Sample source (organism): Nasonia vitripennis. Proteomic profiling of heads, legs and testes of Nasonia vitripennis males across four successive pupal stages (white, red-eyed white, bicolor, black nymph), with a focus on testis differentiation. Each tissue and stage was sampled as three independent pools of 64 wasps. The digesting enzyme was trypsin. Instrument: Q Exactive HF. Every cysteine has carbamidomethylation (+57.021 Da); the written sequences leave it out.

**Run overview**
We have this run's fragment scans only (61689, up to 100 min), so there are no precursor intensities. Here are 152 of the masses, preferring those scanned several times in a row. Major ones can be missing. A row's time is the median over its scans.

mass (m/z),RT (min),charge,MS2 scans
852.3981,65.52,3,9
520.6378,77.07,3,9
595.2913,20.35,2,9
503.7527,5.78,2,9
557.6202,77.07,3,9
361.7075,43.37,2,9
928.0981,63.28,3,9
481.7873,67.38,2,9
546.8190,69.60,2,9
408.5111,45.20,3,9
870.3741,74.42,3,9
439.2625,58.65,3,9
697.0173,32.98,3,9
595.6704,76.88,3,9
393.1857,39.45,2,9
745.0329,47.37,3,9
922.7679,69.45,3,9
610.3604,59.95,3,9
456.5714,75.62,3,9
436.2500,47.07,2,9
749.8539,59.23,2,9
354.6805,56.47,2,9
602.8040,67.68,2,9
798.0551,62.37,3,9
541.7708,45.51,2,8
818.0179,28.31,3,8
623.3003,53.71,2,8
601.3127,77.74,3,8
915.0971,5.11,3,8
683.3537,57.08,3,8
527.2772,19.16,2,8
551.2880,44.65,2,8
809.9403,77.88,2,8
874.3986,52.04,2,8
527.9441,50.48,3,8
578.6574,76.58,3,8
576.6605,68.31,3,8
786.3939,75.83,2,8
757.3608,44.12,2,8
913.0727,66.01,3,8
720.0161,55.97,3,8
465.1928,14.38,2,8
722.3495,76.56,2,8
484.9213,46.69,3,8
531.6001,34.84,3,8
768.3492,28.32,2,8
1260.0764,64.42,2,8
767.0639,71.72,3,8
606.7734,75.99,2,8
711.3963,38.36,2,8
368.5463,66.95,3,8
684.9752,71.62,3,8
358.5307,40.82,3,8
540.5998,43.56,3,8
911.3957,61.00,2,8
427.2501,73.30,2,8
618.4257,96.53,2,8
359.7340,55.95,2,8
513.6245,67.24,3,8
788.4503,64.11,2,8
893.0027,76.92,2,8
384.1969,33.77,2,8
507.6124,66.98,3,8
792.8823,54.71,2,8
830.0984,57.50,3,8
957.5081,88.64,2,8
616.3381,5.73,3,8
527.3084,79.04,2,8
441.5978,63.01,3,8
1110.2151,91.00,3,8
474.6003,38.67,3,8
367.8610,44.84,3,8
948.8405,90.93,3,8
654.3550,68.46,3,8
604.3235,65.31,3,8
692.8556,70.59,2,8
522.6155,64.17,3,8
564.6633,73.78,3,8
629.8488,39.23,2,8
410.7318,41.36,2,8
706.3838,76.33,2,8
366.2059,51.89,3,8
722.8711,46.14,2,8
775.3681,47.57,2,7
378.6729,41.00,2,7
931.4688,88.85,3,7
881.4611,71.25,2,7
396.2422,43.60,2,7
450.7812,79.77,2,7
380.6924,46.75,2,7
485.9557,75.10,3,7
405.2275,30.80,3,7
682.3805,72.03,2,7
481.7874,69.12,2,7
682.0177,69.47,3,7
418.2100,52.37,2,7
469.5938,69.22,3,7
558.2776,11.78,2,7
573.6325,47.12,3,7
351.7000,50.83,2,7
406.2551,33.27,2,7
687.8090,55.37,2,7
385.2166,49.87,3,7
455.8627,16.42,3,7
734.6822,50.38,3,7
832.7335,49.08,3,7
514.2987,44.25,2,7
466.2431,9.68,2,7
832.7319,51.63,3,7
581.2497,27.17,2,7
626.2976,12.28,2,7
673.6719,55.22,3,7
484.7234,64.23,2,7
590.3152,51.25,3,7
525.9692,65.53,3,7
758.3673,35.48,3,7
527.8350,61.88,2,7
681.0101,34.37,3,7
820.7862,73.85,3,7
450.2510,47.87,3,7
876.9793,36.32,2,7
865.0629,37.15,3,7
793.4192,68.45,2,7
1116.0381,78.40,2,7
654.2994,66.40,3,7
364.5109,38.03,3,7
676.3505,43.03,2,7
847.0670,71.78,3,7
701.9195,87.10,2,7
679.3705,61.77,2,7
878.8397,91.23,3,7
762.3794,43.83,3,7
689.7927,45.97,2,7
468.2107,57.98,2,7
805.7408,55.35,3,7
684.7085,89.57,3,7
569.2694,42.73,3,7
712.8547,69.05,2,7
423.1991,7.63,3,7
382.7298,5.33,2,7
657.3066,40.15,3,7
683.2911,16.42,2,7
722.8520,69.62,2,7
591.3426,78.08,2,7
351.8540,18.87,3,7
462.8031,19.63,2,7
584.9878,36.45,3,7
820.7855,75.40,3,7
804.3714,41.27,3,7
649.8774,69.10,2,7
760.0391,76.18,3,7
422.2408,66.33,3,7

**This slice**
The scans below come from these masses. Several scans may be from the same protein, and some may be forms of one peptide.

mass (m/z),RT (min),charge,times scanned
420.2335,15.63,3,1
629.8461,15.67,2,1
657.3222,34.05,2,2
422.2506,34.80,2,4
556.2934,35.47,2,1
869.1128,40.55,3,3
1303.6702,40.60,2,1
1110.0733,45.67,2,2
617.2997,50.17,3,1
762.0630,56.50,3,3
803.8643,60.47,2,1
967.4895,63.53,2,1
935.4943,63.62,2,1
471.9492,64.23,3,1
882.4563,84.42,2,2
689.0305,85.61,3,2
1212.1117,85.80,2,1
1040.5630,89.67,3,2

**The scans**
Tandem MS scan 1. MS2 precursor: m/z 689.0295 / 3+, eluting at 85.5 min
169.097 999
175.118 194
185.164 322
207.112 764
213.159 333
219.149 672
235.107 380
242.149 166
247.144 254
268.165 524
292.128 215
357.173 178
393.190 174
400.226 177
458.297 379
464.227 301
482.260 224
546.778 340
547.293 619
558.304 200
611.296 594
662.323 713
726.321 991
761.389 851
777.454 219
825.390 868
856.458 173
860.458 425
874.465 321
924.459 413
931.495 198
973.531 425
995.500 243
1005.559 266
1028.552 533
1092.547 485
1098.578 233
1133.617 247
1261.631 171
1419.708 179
What each peak is:
m/z 175.118: y1+
m/z 393.190: y3+
m/z 464.227: y4+
m/z 611.296: y5+
m/z 726.321: y6+
m/z 825.390: y7+
m/z 924.459: y8+
m/z 995.500: y9+
m/z 1092.547: y10+
m/z 546.778: y10++
m/z 213.159: b2+
m/z 874.465: b8+
m/z 973.531: b9+
m/z 400.226: y4-CH4SO+
m/z 547.293: y5-CH4SO+
m/z 662.323: y6-CH4SO+
m/z 761.389: y7-CH4SO+
m/z 860.458: y8-CH4SO+
m/z 931.495: y9-CH4SO+
m/z 1028.552: y10-CH4SO+
m/z 856.458: b8-H2O+
m/z 185.164: a2+
m/z 268.165: int(VPA)
m/z 357.173: int(LQD)
m/z 482.260: int(PAVVD)
Candidates, best first:
#1 VILQDFTGVPAVVDFAAM[+15.9949]R: 0.90
Protein: Cytoplasmic aconitate hydratase (A0A7M7TAC9)

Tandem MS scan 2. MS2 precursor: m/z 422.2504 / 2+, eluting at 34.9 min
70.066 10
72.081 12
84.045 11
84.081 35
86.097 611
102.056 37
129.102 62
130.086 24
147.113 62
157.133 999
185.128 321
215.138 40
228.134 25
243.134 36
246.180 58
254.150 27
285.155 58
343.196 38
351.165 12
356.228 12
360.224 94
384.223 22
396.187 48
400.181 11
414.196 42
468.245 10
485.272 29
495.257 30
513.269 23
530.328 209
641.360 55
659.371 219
What each peak is:
m/z 147.113: y1+
m/z 246.180: y2+
m/z 360.224: y3+
m/z 530.328: y5+
m/z 659.371: y6+
m/z 185.128: b2+
m/z 129.102: y1-H2O+
m/z 130.086: y1-NH3+
m/z 343.196: y3-NH3+
m/z 641.360: y6-H2O+
m/z 157.133: a2+
m/z 215.138: int(LE-CO)
m/z 228.134: int(IN)
m/z 243.134: int(LE)
m/z 285.155: int(GIN)
m/z 384.223: int(GINV)
m/z 414.196: int(EGIN)
m/z 72.081: immonium V
m/z 84.045: immonium E-H2O
m/z 84.081: immonium K-NH3
m/z 86.097: immonium L/I
m/z 102.056: immonium E
Candidates, best first:
#1 ALEGINVK: 0.99
Protein: Large ribosomal subunit protein P1 (100117550, A0A7M7G3F8)

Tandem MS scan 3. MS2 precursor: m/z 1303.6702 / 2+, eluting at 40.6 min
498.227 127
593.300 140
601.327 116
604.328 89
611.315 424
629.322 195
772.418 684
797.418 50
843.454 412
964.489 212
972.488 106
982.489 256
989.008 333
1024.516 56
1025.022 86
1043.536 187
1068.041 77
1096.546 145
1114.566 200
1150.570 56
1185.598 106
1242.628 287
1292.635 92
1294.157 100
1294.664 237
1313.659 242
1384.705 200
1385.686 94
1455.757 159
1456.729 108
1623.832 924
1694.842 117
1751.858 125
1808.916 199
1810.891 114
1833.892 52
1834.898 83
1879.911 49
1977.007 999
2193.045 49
What each peak is:
m/z 604.328: y5+
m/z 772.418: y7+
m/z 843.454: y8+
m/z 972.488: y9+
m/z 1043.536: y10+
m/z 1114.566: y11+
m/z 1185.598: y12+
m/z 1242.628: y13+
m/z 1313.659: y14+
m/z 1384.705: y15+
m/z 1455.757: y16+
m/z 1623.832: y18+
m/z 1694.842: y19+
m/z 1751.858: y20+
m/z 1808.916: y21+
m/z 1977.007: y23+
m/z 989.008: y23++
m/z 1024.516: y24++
m/z 1068.041: y25++
m/z 1096.546: y26++
m/z 629.322: b8+
m/z 797.418: b10+
m/z 982.489: b13+
m/z 1150.570: b15+
m/z 1292.635: b17+
m/z 1833.892: b24+
m/z 611.315: b8-H2O+
m/z 964.489: b13-H2O+
m/z 601.327: a8+
m/z 1294.157: parent-H2O++
m/z 1294.664: parent-NH3++
m/z 1025.022: y24++ isotope
m/z 1834.898: b24+ isotope
Candidates, best first:
#1 IGSGVGSAPAGGAPAAAAGAAAEAPAAKEEK selected as M+1: 0.99
Protein: Large ribosomal subunit protein P1 (100117550, A0A7M7G3F8)

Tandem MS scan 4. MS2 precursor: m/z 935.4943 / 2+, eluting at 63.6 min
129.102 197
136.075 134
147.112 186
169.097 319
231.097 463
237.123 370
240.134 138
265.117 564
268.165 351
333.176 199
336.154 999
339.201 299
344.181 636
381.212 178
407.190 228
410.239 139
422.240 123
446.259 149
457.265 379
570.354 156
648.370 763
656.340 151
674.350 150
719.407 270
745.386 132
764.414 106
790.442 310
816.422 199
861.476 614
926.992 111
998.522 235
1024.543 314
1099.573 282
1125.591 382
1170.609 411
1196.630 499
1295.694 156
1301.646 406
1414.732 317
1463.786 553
What each peak is:
m/z 147.112: y1+
m/z 381.212: y3+
m/z 648.370: y6+
m/z 719.407: y7+
m/z 790.442: y8+
m/z 861.476: y9+
m/z 1024.543: y10+
m/z 1125.591: y11+
m/z 1196.630: y12+
m/z 1295.694: y13+
m/z 1463.786: y15+
m/z 265.117: b2+
m/z 336.154: b3+
m/z 407.190: b4+
m/z 674.350: b7+
m/z 745.386: b8+
m/z 129.102: y1-H2O+
m/z 656.340: b7-H2O+
m/z 1301.646: b14-H2O+
m/z 237.123: a2+
m/z 169.097: int(AP)
m/z 240.134: int(AAP)
m/z 268.165: int(PAV)
m/z 339.201: int(APAV)
m/z 136.075: immonium Y
Candidates, best first:
#1 TYAAPAVATYAAAPAVAYK: 0.99
Protein: Uncharacterized protein (A0A7M6W8E5)
Apparently also in the isolation window: TEIILMATHTQSVLGEK (2+), giving b2+ 231.097, y3+ 333.176, b3+ 344.181, y4+ 446.259, b4+ 457.265, y9+ 998.522, y10+ 1099.573, y11+ 1170.609, y13+ 1414.732

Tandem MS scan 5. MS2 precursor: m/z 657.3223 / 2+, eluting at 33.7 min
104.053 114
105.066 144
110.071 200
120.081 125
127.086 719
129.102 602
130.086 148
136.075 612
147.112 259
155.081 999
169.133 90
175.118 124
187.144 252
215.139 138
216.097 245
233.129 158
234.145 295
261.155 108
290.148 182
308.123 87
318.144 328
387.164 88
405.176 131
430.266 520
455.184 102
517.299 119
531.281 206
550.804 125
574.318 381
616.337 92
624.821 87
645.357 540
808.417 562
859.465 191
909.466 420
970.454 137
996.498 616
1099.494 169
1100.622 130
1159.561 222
What each peak is:
m/z 147.112: y1+
m/z 234.145: y2+
m/z 430.266: y4+
m/z 517.299: y5+
m/z 574.318: y6+
m/z 645.357: y7+
m/z 808.417: y8+
m/z 909.466: y9+
m/z 996.498: y10+
m/z 1159.561: y11+
m/z 155.081: b2+
m/z 318.144: b3+
m/z 405.176: b4+
m/z 129.102: y1-H2O+
m/z 130.086: y1-NH3+
m/z 387.164: b4-H2O+
m/z 127.086: a2+
m/z 290.148: a3+
m/z 216.097: int(AGS)
m/z 136.075: immonium Y
Candidates, best first:
#1 GPYSTYAGSPVSK: 0.99
Protein: Ribonucleoside-diphosphate reductase (A0A7M7PXA7)

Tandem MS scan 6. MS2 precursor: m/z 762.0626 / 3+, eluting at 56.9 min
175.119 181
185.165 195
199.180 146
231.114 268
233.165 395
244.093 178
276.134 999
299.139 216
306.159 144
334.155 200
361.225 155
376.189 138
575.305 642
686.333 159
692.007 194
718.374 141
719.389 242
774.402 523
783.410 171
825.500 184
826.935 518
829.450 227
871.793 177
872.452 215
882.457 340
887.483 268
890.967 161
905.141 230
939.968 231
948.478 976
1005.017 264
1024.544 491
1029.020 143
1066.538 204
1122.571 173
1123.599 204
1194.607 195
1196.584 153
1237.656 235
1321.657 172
What each peak is:
m/z 575.305: y5+
m/z 774.402: y7+
m/z 887.483: y8+
m/z 1024.544: y9+
m/z 1237.656: y11+
m/z 719.389: y13++
m/z 783.410: y14++
m/z 826.935: y15++
m/z 890.967: y16++
m/z 948.478: y17++
m/z 276.134: b3+
m/z 1005.017: b19++
m/z 231.114: y4-NH3++
m/z 686.333: y6-NH3+
m/z 882.457: y16-NH3++
m/z 939.968: y17-NH3++
m/z 244.093: int(DQ)
m/z 376.189: int(FID)
Candidates, best first:
#1 GAFIDQSQSLNVHIAQPTTEK: 0.90
Protein: Ribonucleoside-diphosphate reductase (A0A7M7PXA7)

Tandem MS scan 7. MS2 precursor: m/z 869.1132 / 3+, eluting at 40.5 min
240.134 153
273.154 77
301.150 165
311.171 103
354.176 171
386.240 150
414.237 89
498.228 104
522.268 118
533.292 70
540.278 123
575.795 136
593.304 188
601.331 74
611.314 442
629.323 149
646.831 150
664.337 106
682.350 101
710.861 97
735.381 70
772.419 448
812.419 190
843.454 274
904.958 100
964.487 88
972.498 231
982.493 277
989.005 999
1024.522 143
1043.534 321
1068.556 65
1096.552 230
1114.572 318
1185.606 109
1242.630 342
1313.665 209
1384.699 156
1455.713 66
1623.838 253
What each peak is:
m/z 533.292: y4+
m/z 772.419: y7+
m/z 843.454: y8+
m/z 972.498: y9+
m/z 1043.534: y10+
m/z 522.268: y10++
m/z 1114.572: y11+
m/z 1185.606: y12+
m/z 593.304: y12++
m/z 1242.630: y13+
m/z 1313.665: y14+
m/z 1384.699: y15+
m/z 1623.838: y18+
m/z 812.419: y18++
m/z 904.958: y21++
m/z 989.005: y23++
m/z 1024.522: y24++
m/z 1096.552: y26++
m/z 414.237: b5+
m/z 629.323: b8+
m/z 982.493: b13+
m/z 240.134: b3-H2O+
m/z 540.278: b7-H2O+
m/z 611.314: b8-H2O+
m/z 964.487: b13-H2O+
m/z 386.240: a5+
m/z 601.331: a8+
m/z 301.150: int(GSGV)
m/z 311.171: int(APAA)
m/z 354.176: int(PAGGA)
Candidates, best first:
#1 IGSGVGSAPAGGAPAAAAGAAAEAPAAKEEK: 0.99
Protein: Large ribosomal subunit protein P1 (100117550, A0A7M7G3F8)

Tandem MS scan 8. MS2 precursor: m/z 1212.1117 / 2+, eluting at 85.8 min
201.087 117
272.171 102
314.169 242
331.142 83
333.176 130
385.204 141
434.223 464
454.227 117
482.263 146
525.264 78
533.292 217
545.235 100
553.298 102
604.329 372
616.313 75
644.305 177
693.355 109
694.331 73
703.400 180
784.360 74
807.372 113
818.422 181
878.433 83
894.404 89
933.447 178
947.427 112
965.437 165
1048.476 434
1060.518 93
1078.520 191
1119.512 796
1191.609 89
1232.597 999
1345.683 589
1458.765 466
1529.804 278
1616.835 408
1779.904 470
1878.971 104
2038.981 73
What each peak is:
m/z 333.176: y3+
m/z 434.223: y4+
m/z 533.292: y5+
m/z 604.329: y6+
m/z 703.400: y7+
m/z 818.422: y8+
m/z 933.447: y9+
m/z 1048.476: y10+
m/z 1119.512: y11+
m/z 1232.597: y12+
m/z 1345.683: y13+
m/z 1458.765: y14+
m/z 1529.804: y15+
m/z 1616.835: y16+
m/z 1779.904: y17+
m/z 1878.971: y18+
m/z 2038.981: y19+
m/z 201.087: b2+
m/z 314.169: b3+
m/z 385.204: b4+
m/z 545.235: b5+
m/z 644.305: b6+
m/z 807.372: b7+
m/z 894.404: b8+
m/z 965.437: b9+
m/z 1078.520: b10+
m/z 1191.609: b11+
m/z 947.427: b9-H2O+
m/z 1060.518: b10-H2O+
m/z 616.313: a6+
m/z 331.142: int(ACV)
Candidates, best first:
#1 AELACVYSALILADDDVAVTGEK: 0.90
Protein: Large ribosomal subunit protein P1 (100117550, A0A7M7G3F8)

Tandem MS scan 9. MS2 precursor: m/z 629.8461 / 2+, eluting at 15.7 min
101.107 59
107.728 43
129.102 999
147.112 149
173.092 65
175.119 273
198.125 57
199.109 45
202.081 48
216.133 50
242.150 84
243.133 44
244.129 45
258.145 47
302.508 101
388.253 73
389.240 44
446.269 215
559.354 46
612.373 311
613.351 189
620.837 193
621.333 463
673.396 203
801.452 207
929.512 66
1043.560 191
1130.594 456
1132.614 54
What each peak is:
m/z 175.119: y1+
m/z 446.269: y4+
m/z 559.354: y5+
m/z 673.396: y6+
m/z 801.452: y7+
m/z 929.512: y8+
m/z 1043.560: y9+
m/z 1130.594: y10+
m/z 216.133: b2+
m/z 198.125: b2-H2O+
m/z 199.109: b2-NH3+
m/z 101.107: a1+
m/z 620.837: parent-H2O++
m/z 621.333: parent-NH3++
m/z 202.081: int(SN)
Candidates, best first:
#1 KSNQQNLGTIR: 0.99
Protein: Ribonucleoside-diphosphate reductase (A0A7M7PXA7)

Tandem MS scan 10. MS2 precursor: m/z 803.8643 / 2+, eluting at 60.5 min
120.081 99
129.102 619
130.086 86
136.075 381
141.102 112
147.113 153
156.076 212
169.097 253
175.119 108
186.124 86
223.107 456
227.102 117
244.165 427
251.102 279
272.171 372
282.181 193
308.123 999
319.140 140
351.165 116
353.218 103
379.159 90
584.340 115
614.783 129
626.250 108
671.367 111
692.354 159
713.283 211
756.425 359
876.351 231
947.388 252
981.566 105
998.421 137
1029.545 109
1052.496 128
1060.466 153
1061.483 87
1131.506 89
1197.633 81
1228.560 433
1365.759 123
What each peak is:
m/z 156.076: y1+
m/z 319.140: y2+
m/z 626.250: y5+
m/z 713.283: y6+
m/z 876.351: y7+
m/z 947.388: y8+
m/z 1060.466: y9+
m/z 1131.506: y10+
m/z 1228.560: y11+
m/z 614.783: y11++
m/z 251.102: b2+
m/z 308.123: b3+
m/z 379.159: b4+
m/z 223.107: a2+
m/z 351.165: a4+
m/z 141.102: int(AP-CO)
m/z 169.097: int(AP)
m/z 282.181: int(PAL)
m/z 353.218: int(APAL)
m/z 136.075: immonium Y
Candidates, best first:
#1 SYGAPALAYSSGYYH: 0.99
Protein: Uncharacterized protein (A0A7M6W8E5)

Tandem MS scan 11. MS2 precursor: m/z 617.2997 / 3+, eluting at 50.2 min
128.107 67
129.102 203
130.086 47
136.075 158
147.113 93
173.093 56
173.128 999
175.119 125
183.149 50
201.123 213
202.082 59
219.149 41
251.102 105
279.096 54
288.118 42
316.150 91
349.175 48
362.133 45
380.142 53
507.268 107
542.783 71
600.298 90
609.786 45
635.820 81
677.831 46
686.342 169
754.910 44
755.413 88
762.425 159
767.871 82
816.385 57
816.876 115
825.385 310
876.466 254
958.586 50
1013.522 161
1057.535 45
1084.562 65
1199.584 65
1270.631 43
What each peak is:
m/z 175.119: y1+
m/z 762.425: y7+
m/z 876.466: y8+
m/z 1013.522: y9+
m/z 507.268: y9++
m/z 1084.562: y10+
m/z 542.783: y10++
m/z 1199.584: y11+
m/z 600.298: y11++
m/z 1270.631: y12+
m/z 635.820: y12++
m/z 686.342: y13++
m/z 767.871: y14++
m/z 825.385: y15++
m/z 201.123: b2+
m/z 316.150: b3+
m/z 677.831: y13-NH3++
m/z 816.385: y15-H2O++
m/z 816.876: y15-NH3++
m/z 173.128: a2+
m/z 173.093: int(TA)
m/z 251.102: int(DY-CO)
m/z 279.096: int(DY)
m/z 288.118: int(TAD)
m/z 362.133: int(DYT-H2O)
m/z 380.142: int(DYT)
m/z 136.075: immonium Y
Candidates, best first:
#1 TVDYTADAHNGFNAVVR: 0.99
Protein: Uncharacterized protein (A0A7M6W8E5)

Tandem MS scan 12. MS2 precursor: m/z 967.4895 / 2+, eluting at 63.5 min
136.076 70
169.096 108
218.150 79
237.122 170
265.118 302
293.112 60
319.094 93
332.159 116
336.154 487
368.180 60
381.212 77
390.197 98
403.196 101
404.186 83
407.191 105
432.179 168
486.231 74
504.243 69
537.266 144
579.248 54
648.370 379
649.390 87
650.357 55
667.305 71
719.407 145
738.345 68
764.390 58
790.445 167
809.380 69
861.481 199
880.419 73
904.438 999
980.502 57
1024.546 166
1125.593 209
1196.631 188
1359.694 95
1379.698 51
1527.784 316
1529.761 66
What each peak is:
m/z 381.212: y3+
m/z 648.370: y6+
m/z 719.407: y7+
m/z 790.445: y8+
m/z 861.481: y9+
m/z 1024.546: y10+
m/z 1125.593: y11+
m/z 1196.631: y12+
m/z 1359.694: y13+
m/z 1527.784: y15+
m/z 764.390: y15++
m/z 265.118: b2+
m/z 336.154: b3+
m/z 407.191: b4+
m/z 504.243: b5+
m/z 738.345: b7+
m/z 809.380: b8+
m/z 486.231: b5-H2O+
m/z 237.122: a2+
m/z 169.096: int(AP)
m/z 332.159: int(PAY)
m/z 403.196: int(YAAP)
m/z 667.305: int(PAYATY)
m/z 136.076: immonium Y
Candidates, best first:
#1 TYAAPAYATYAAAPAVAYK: 0.99
Protein: Uncharacterized protein (A0A7M6W8E5)

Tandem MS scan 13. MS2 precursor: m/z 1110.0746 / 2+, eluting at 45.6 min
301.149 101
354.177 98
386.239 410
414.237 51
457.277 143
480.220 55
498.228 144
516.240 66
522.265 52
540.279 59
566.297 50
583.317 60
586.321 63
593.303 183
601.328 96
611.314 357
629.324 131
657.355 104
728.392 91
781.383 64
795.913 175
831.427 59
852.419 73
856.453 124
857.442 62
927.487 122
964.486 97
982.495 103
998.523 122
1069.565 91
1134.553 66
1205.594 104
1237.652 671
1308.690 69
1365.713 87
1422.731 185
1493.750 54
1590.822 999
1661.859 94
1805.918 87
Against scan 7, the neutral mass is about 386.18 Da lighter. The peaks in common include that scan's b5+, b8+ and b13+. Shifted by that mass: scan 7's y7+ to 386.239 (y4+ here), y8+ to 457.277 (y5+ here), y9+ to 586.321 (y6+ here), y10+ to 657.355 (y7+ here), y11+ to 728.392 (y8+ here).
What each peak is:
m/z 386.239: y4+
m/z 457.277: y5+
m/z 586.321: y6+
m/z 657.355: y7+
m/z 728.392: y8+
m/z 856.453: y10+
m/z 927.487: y11+
m/z 998.523: y12+
m/z 1069.565: y13+
m/z 1237.652: y15+
m/z 1308.690: y16+
m/z 1365.713: y17+
m/z 1422.731: y18+
m/z 1590.822: y20+
m/z 795.913: y20++
m/z 1661.859: y21+
m/z 831.427: y21++
m/z 1805.918: y23+
m/z 414.237: b5+
m/z 629.324: b8+
m/z 982.495: b13+
m/z 540.279: b7-H2O+
m/z 611.314: b8-H2O+
m/z 964.486: b13-H2O+
m/z 601.328: a8+
m/z 301.149: int(GSGV)
m/z 354.177: int(PAGGA)
Candidates, best first:
#1 IGSGVGSAPAGGAPAAAAGAAAEAPAAK: 0.99
Protein: Large ribosomal subunit protein P1 (100117550, A0A7M7G3F8)

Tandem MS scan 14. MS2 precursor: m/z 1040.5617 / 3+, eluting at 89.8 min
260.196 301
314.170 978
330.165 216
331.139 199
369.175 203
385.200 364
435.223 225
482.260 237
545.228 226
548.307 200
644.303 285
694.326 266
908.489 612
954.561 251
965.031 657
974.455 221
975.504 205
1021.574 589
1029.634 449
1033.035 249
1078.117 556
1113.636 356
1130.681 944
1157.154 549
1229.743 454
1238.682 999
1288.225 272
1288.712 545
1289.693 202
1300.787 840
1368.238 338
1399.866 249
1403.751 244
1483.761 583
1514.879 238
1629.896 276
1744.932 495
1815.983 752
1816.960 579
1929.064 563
Compared with scan 8, this peptide measures about 696.45 Da heavier. Shared peaks include scan 8's b3+ and b6+. Shifted by that mass: scan 8's y3+ to 1029.634 (y9+ here), y4+ to 1130.681 (y10+ here), y5+ to 1229.743 (y11+ here), y6+ to 1300.787 (y12+ here), y7+ to 1399.866 (y13+ here).
What each peak is:
m/z 260.196: y2+
m/z 1029.634: y9+
m/z 1130.681: y10+
m/z 1229.743: y11+
m/z 1300.787: y12+
m/z 1399.866: y13+
m/z 1514.879: y14+
m/z 1629.896: y15+
m/z 1744.932: y16+
m/z 1815.983: y17+
m/z 908.489: y17++
m/z 1929.064: y18+
m/z 965.031: y18++
m/z 1021.574: y19++
m/z 1078.117: y20++
m/z 1113.636: y21++
m/z 1157.154: y22++
m/z 1238.682: y23++
m/z 1288.225: y24++
m/z 1368.238: y25++
m/z 1403.751: y26++
m/z 314.170: b3+
m/z 644.303: b6+
m/z 435.223: int(YSAL)
Candidates, best first:
#1 AELACVYSALILADDDVAVTGEKIQTILK: 0.99
Protein: Large ribosomal subunit protein P1 (100117550, A0A7M7G3F8)

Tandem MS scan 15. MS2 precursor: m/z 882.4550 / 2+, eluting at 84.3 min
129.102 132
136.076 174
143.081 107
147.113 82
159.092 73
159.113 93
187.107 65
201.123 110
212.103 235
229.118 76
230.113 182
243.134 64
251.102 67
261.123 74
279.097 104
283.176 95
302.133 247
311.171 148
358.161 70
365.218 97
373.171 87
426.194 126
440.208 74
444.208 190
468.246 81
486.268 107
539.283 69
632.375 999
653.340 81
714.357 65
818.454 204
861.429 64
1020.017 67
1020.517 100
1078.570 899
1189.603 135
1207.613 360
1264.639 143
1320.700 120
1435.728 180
What each peak is:
m/z 147.113: y1+
m/z 365.218: y3+
m/z 632.375: y6+
m/z 818.454: y7+
m/z 1078.570: y9+
m/z 1207.613: y10+
m/z 1320.700: y11+
m/z 1435.728: y12+
m/z 143.081: b2+
m/z 230.113: b3+
m/z 444.208: b5+
m/z 129.102: y1-H2O+
m/z 201.123: y2-NH3+
m/z 1189.603: y10-H2O+
m/z 212.103: b3-H2O+
m/z 311.171: b4-H2O+
m/z 426.194: b5-H2O+
m/z 539.283: b6-H2O+
m/z 159.113: int(SV-CO)
m/z 187.107: int(SV)
m/z 229.118: int(DI)
m/z 243.134: int(IE)
m/z 261.123: int(PY)
m/z 302.133: int(SVD)
m/z 358.161: int(DIE)
m/z 373.171: int(ASVD)
m/z 486.268: int(PGLFA)
m/z 714.357: int(PYWPGL)
m/z 136.076: immonium Y
m/z 159.092: immonium W
Candidates, best first:
#1 AASVDIEPYWPGLFAK: 0.99
Protein: Large ribosomal subunit protein P1 (100117550, A0A7M7G3F8)

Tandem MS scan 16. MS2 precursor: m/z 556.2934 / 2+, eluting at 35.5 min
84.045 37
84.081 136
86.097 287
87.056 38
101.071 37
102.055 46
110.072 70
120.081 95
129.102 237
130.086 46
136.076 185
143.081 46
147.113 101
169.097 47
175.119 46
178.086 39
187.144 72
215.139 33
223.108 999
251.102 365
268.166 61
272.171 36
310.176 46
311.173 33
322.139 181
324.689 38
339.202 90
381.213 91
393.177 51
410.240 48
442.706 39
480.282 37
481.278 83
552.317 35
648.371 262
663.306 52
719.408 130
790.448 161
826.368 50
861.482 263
What each peak is:
m/z 147.113: y1+
m/z 310.176: y2+
m/z 381.213: y3+
m/z 480.282: y4+
m/z 648.371: y6+
m/z 324.689: y6++
m/z 719.408: y7+
m/z 790.448: y8+
m/z 861.482: y9+
m/z 251.102: b2+
m/z 322.139: b3+
m/z 393.177: b4+
m/z 129.102: y1-H2O+
m/z 130.086: y1-NH3+
m/z 223.108: a2+
m/z 143.081: int(AA)
m/z 169.097: int(AP)
m/z 268.166: int(PAV)
m/z 311.173: int(AAAP)
m/z 339.202: int(APAV)
m/z 84.081: immonium K-NH3
m/z 136.076: immonium Y
Candidates, best first:
#1 SYAAAPAVAYK: 0.99
Protein: Uncharacterized protein (A0A7M6W8E5)

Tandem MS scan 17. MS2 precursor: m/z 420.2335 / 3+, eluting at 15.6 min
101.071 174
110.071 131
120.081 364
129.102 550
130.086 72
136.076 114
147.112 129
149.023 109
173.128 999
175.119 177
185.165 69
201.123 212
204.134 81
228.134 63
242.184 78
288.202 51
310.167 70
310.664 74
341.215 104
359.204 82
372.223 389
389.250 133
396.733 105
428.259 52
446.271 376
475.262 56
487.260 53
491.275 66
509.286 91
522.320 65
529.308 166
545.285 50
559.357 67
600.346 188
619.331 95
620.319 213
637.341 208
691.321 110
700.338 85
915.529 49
The same neutral mass as scan 9, at another charge and at about the same time. Shared peaks include scan 9's y1+, y4+ and y5+.
What each peak is:
m/z 175.119: y1+
m/z 288.202: y2+
m/z 389.250: y3+
m/z 446.271: y4+
m/z 559.357: y5+
m/z 700.338: b6+
m/z 372.223: y3-NH3+
m/z 428.259: y4-H2O+
m/z 101.071: immonium Q
Candidates, best first:
#1 KSNQQNLGTIR: 0.99
Protein: Ribonucleoside-diphosphate reductase (A0A7M7PXA7)

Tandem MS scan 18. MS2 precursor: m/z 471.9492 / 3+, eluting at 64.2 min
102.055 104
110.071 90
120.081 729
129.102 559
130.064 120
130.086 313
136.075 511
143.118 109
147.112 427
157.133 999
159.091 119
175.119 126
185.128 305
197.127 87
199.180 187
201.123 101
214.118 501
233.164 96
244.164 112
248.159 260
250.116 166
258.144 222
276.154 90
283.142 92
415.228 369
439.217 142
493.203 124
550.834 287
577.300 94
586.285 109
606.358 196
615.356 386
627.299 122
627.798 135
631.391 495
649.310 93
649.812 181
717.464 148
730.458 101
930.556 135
Compared with scan 2, the neutral mass is about 570.34 Da heavier. The peaks in common include scan 2's b2+ and y1+. Shifted by that mass: that scan's y3+ to 930.556 (y8+ here).
What each peak is:
m/z 147.112: y1+
m/z 248.159: y2+
m/z 930.556: y8+
m/z 550.834: y10++
m/z 615.356: y11++
m/z 185.128: b2+
m/z 129.102: y1-H2O+
m/z 130.086: y1-NH3+
m/z 606.358: y11-H2O++
m/z 157.133: a2+
m/z 102.055: immonium E
Candidates, best first:
#1 ALEGINVKDLITK: 0.99
Protein: Large ribosomal subunit protein P1 (100117550, A0A7M7G3F8)

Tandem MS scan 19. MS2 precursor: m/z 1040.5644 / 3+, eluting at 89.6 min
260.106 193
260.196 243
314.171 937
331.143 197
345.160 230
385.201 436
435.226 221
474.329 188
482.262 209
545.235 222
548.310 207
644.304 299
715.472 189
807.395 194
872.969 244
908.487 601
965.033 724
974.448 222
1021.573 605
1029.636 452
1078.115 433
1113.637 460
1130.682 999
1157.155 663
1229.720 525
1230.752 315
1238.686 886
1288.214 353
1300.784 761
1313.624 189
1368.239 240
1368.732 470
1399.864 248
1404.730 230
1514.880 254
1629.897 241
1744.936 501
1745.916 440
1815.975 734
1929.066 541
The same precursor as scan 14 and at about the same time. Recurring here: that scan's y18++, y19++, y20++, y21++, y22++, y23++, y24++ and y25++.
What each peak is:
m/z 260.196: y2+
m/z 474.329: y4+
m/z 715.472: y6+
m/z 1029.636: y9+
m/z 1130.682: y10+
m/z 1300.784: y12+
m/z 1399.864: y13+
m/z 1514.880: y14+
m/z 1629.897: y15+
m/z 1744.936: y16+
m/z 872.969: y16++
m/z 1815.975: y17+
m/z 908.487: y17++
m/z 1929.066: y18+
m/z 965.033: y18++
m/z 1021.573: y19++
m/z 1078.115: y20++
m/z 1113.637: y21++
m/z 1157.155: y22++
m/z 1238.686: y23++
m/z 1288.214: y24++
m/z 1368.239: y25++
m/z 314.171: b3+
m/z 385.201: b4+
m/z 545.235: b5+
m/z 644.304: b6+
m/z 260.106: int(CV)
m/z 331.143: int(ACV)
m/z 345.160: int(LAC)
m/z 435.226: int(YSAL)
m/z 1368.732: y25++ isotope
Candidates, best first:
#1 AELACVYSALILADDDVAVTGEKIQTILK: 0.90
Protein: Large ribosomal subunit protein P1 (100117550, A0A7M7G3F8)

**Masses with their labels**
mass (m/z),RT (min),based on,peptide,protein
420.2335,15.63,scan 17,KSNQQNLGTIR,Ribonucleoside-diphosphate reductase (A0A7M7PXA7)
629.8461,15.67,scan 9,KSNQQNLGTIR,Ribonucleoside-diphosphate reductase (A0A7M7PXA7)
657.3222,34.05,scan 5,GPYSTYAGSPVSK,Ribonucleoside-diphosphate reductase (A0A7M7PXA7)
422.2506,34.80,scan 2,ALEGINVK,Large ribosomal subunit protein P1 (A0A7M7G3F8)
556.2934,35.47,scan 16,SYAAAPAVAYK,Uncharacterized protein (A0A7M6W8E5)
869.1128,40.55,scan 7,IGSGVGSAPAGGAPAAAAGAAAEAPAAKEEK,Large ribosomal subunit protein P1 (A0A7M7G3F8)
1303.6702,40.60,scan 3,IGSGVGSAPAGGAPAAAAGAAAEAPAAKEEK selected as M+1,Large ribosomal subunit protein P1 (A0A7M7G3F8)
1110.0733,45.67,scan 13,IGSGVGSAPAGGAPAAAAGAAAEAPAAK,Large ribosomal subunit protein P1 (A0A7M7G3F8)
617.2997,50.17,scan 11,TVDYTADAHNGFNAVVR,Uncharacterized protein (A0A7M6W8E5)
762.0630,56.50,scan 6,GAFIDQSQSLNVHIAQPTTEK,Ribonucleoside-diphosphate reductase (A0A7M7PXA7)
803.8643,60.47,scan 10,SYGAPALAYSSGYYH,Uncharacterized protein (A0A7M6W8E5)
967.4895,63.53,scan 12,TYAAPAYATYAAAPAVAYK,Uncharacterized protein (A0A7M6W8E5)
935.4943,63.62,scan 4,TYAAPAVATYAAAPAVAYK,Uncharacterized protein (A0A7M6W8E5)
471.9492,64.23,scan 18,ALEGINVKDLITK,Large ribosomal subunit protein P1 (A0A7M7G3F8)
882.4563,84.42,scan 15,AASVDIEPYWPGLFAK,Large ribosomal subunit protein P1 (A0A7M7G3F8)
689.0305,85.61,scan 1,VILQDFTGVPAVVDFAAM[+15.9949]R,Cytoplasmic aconitate hydratase (A0A7M7TAC9)
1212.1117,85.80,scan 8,AELACVYSALILADDDVAVTGEK,Large ribosomal subunit protein P1 (A0A7M7G3F8)
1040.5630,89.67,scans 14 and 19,AELACVYSALILADDDVAVTGEKIQTILK,Large ribosomal subunit protein P1 (A0A7M7G3F8)

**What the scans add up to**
- Scans 2, 3, 7, 8, 13, 14, 15, 18 and 19: 7 peptides of Large ribosomal subunit protein P1 (100117550, A0A7M7G3F8). These scans cover residues 5-93 of its 112 residues.
- Scans 4, 10, 11, 12 and 16: 5 peptides of Uncharacterized protein (A0A7M6W8E5). These scans cover residues 111-127 and 149-212 of its 212 residues.
- Scans 5, 6, 9 and 17: 3 peptides of Ribonucleoside-diphosphate reductase (A0A7M7PXA7). These scans cover residues 420-430, 558-570 and 706-726 of its 806 residues.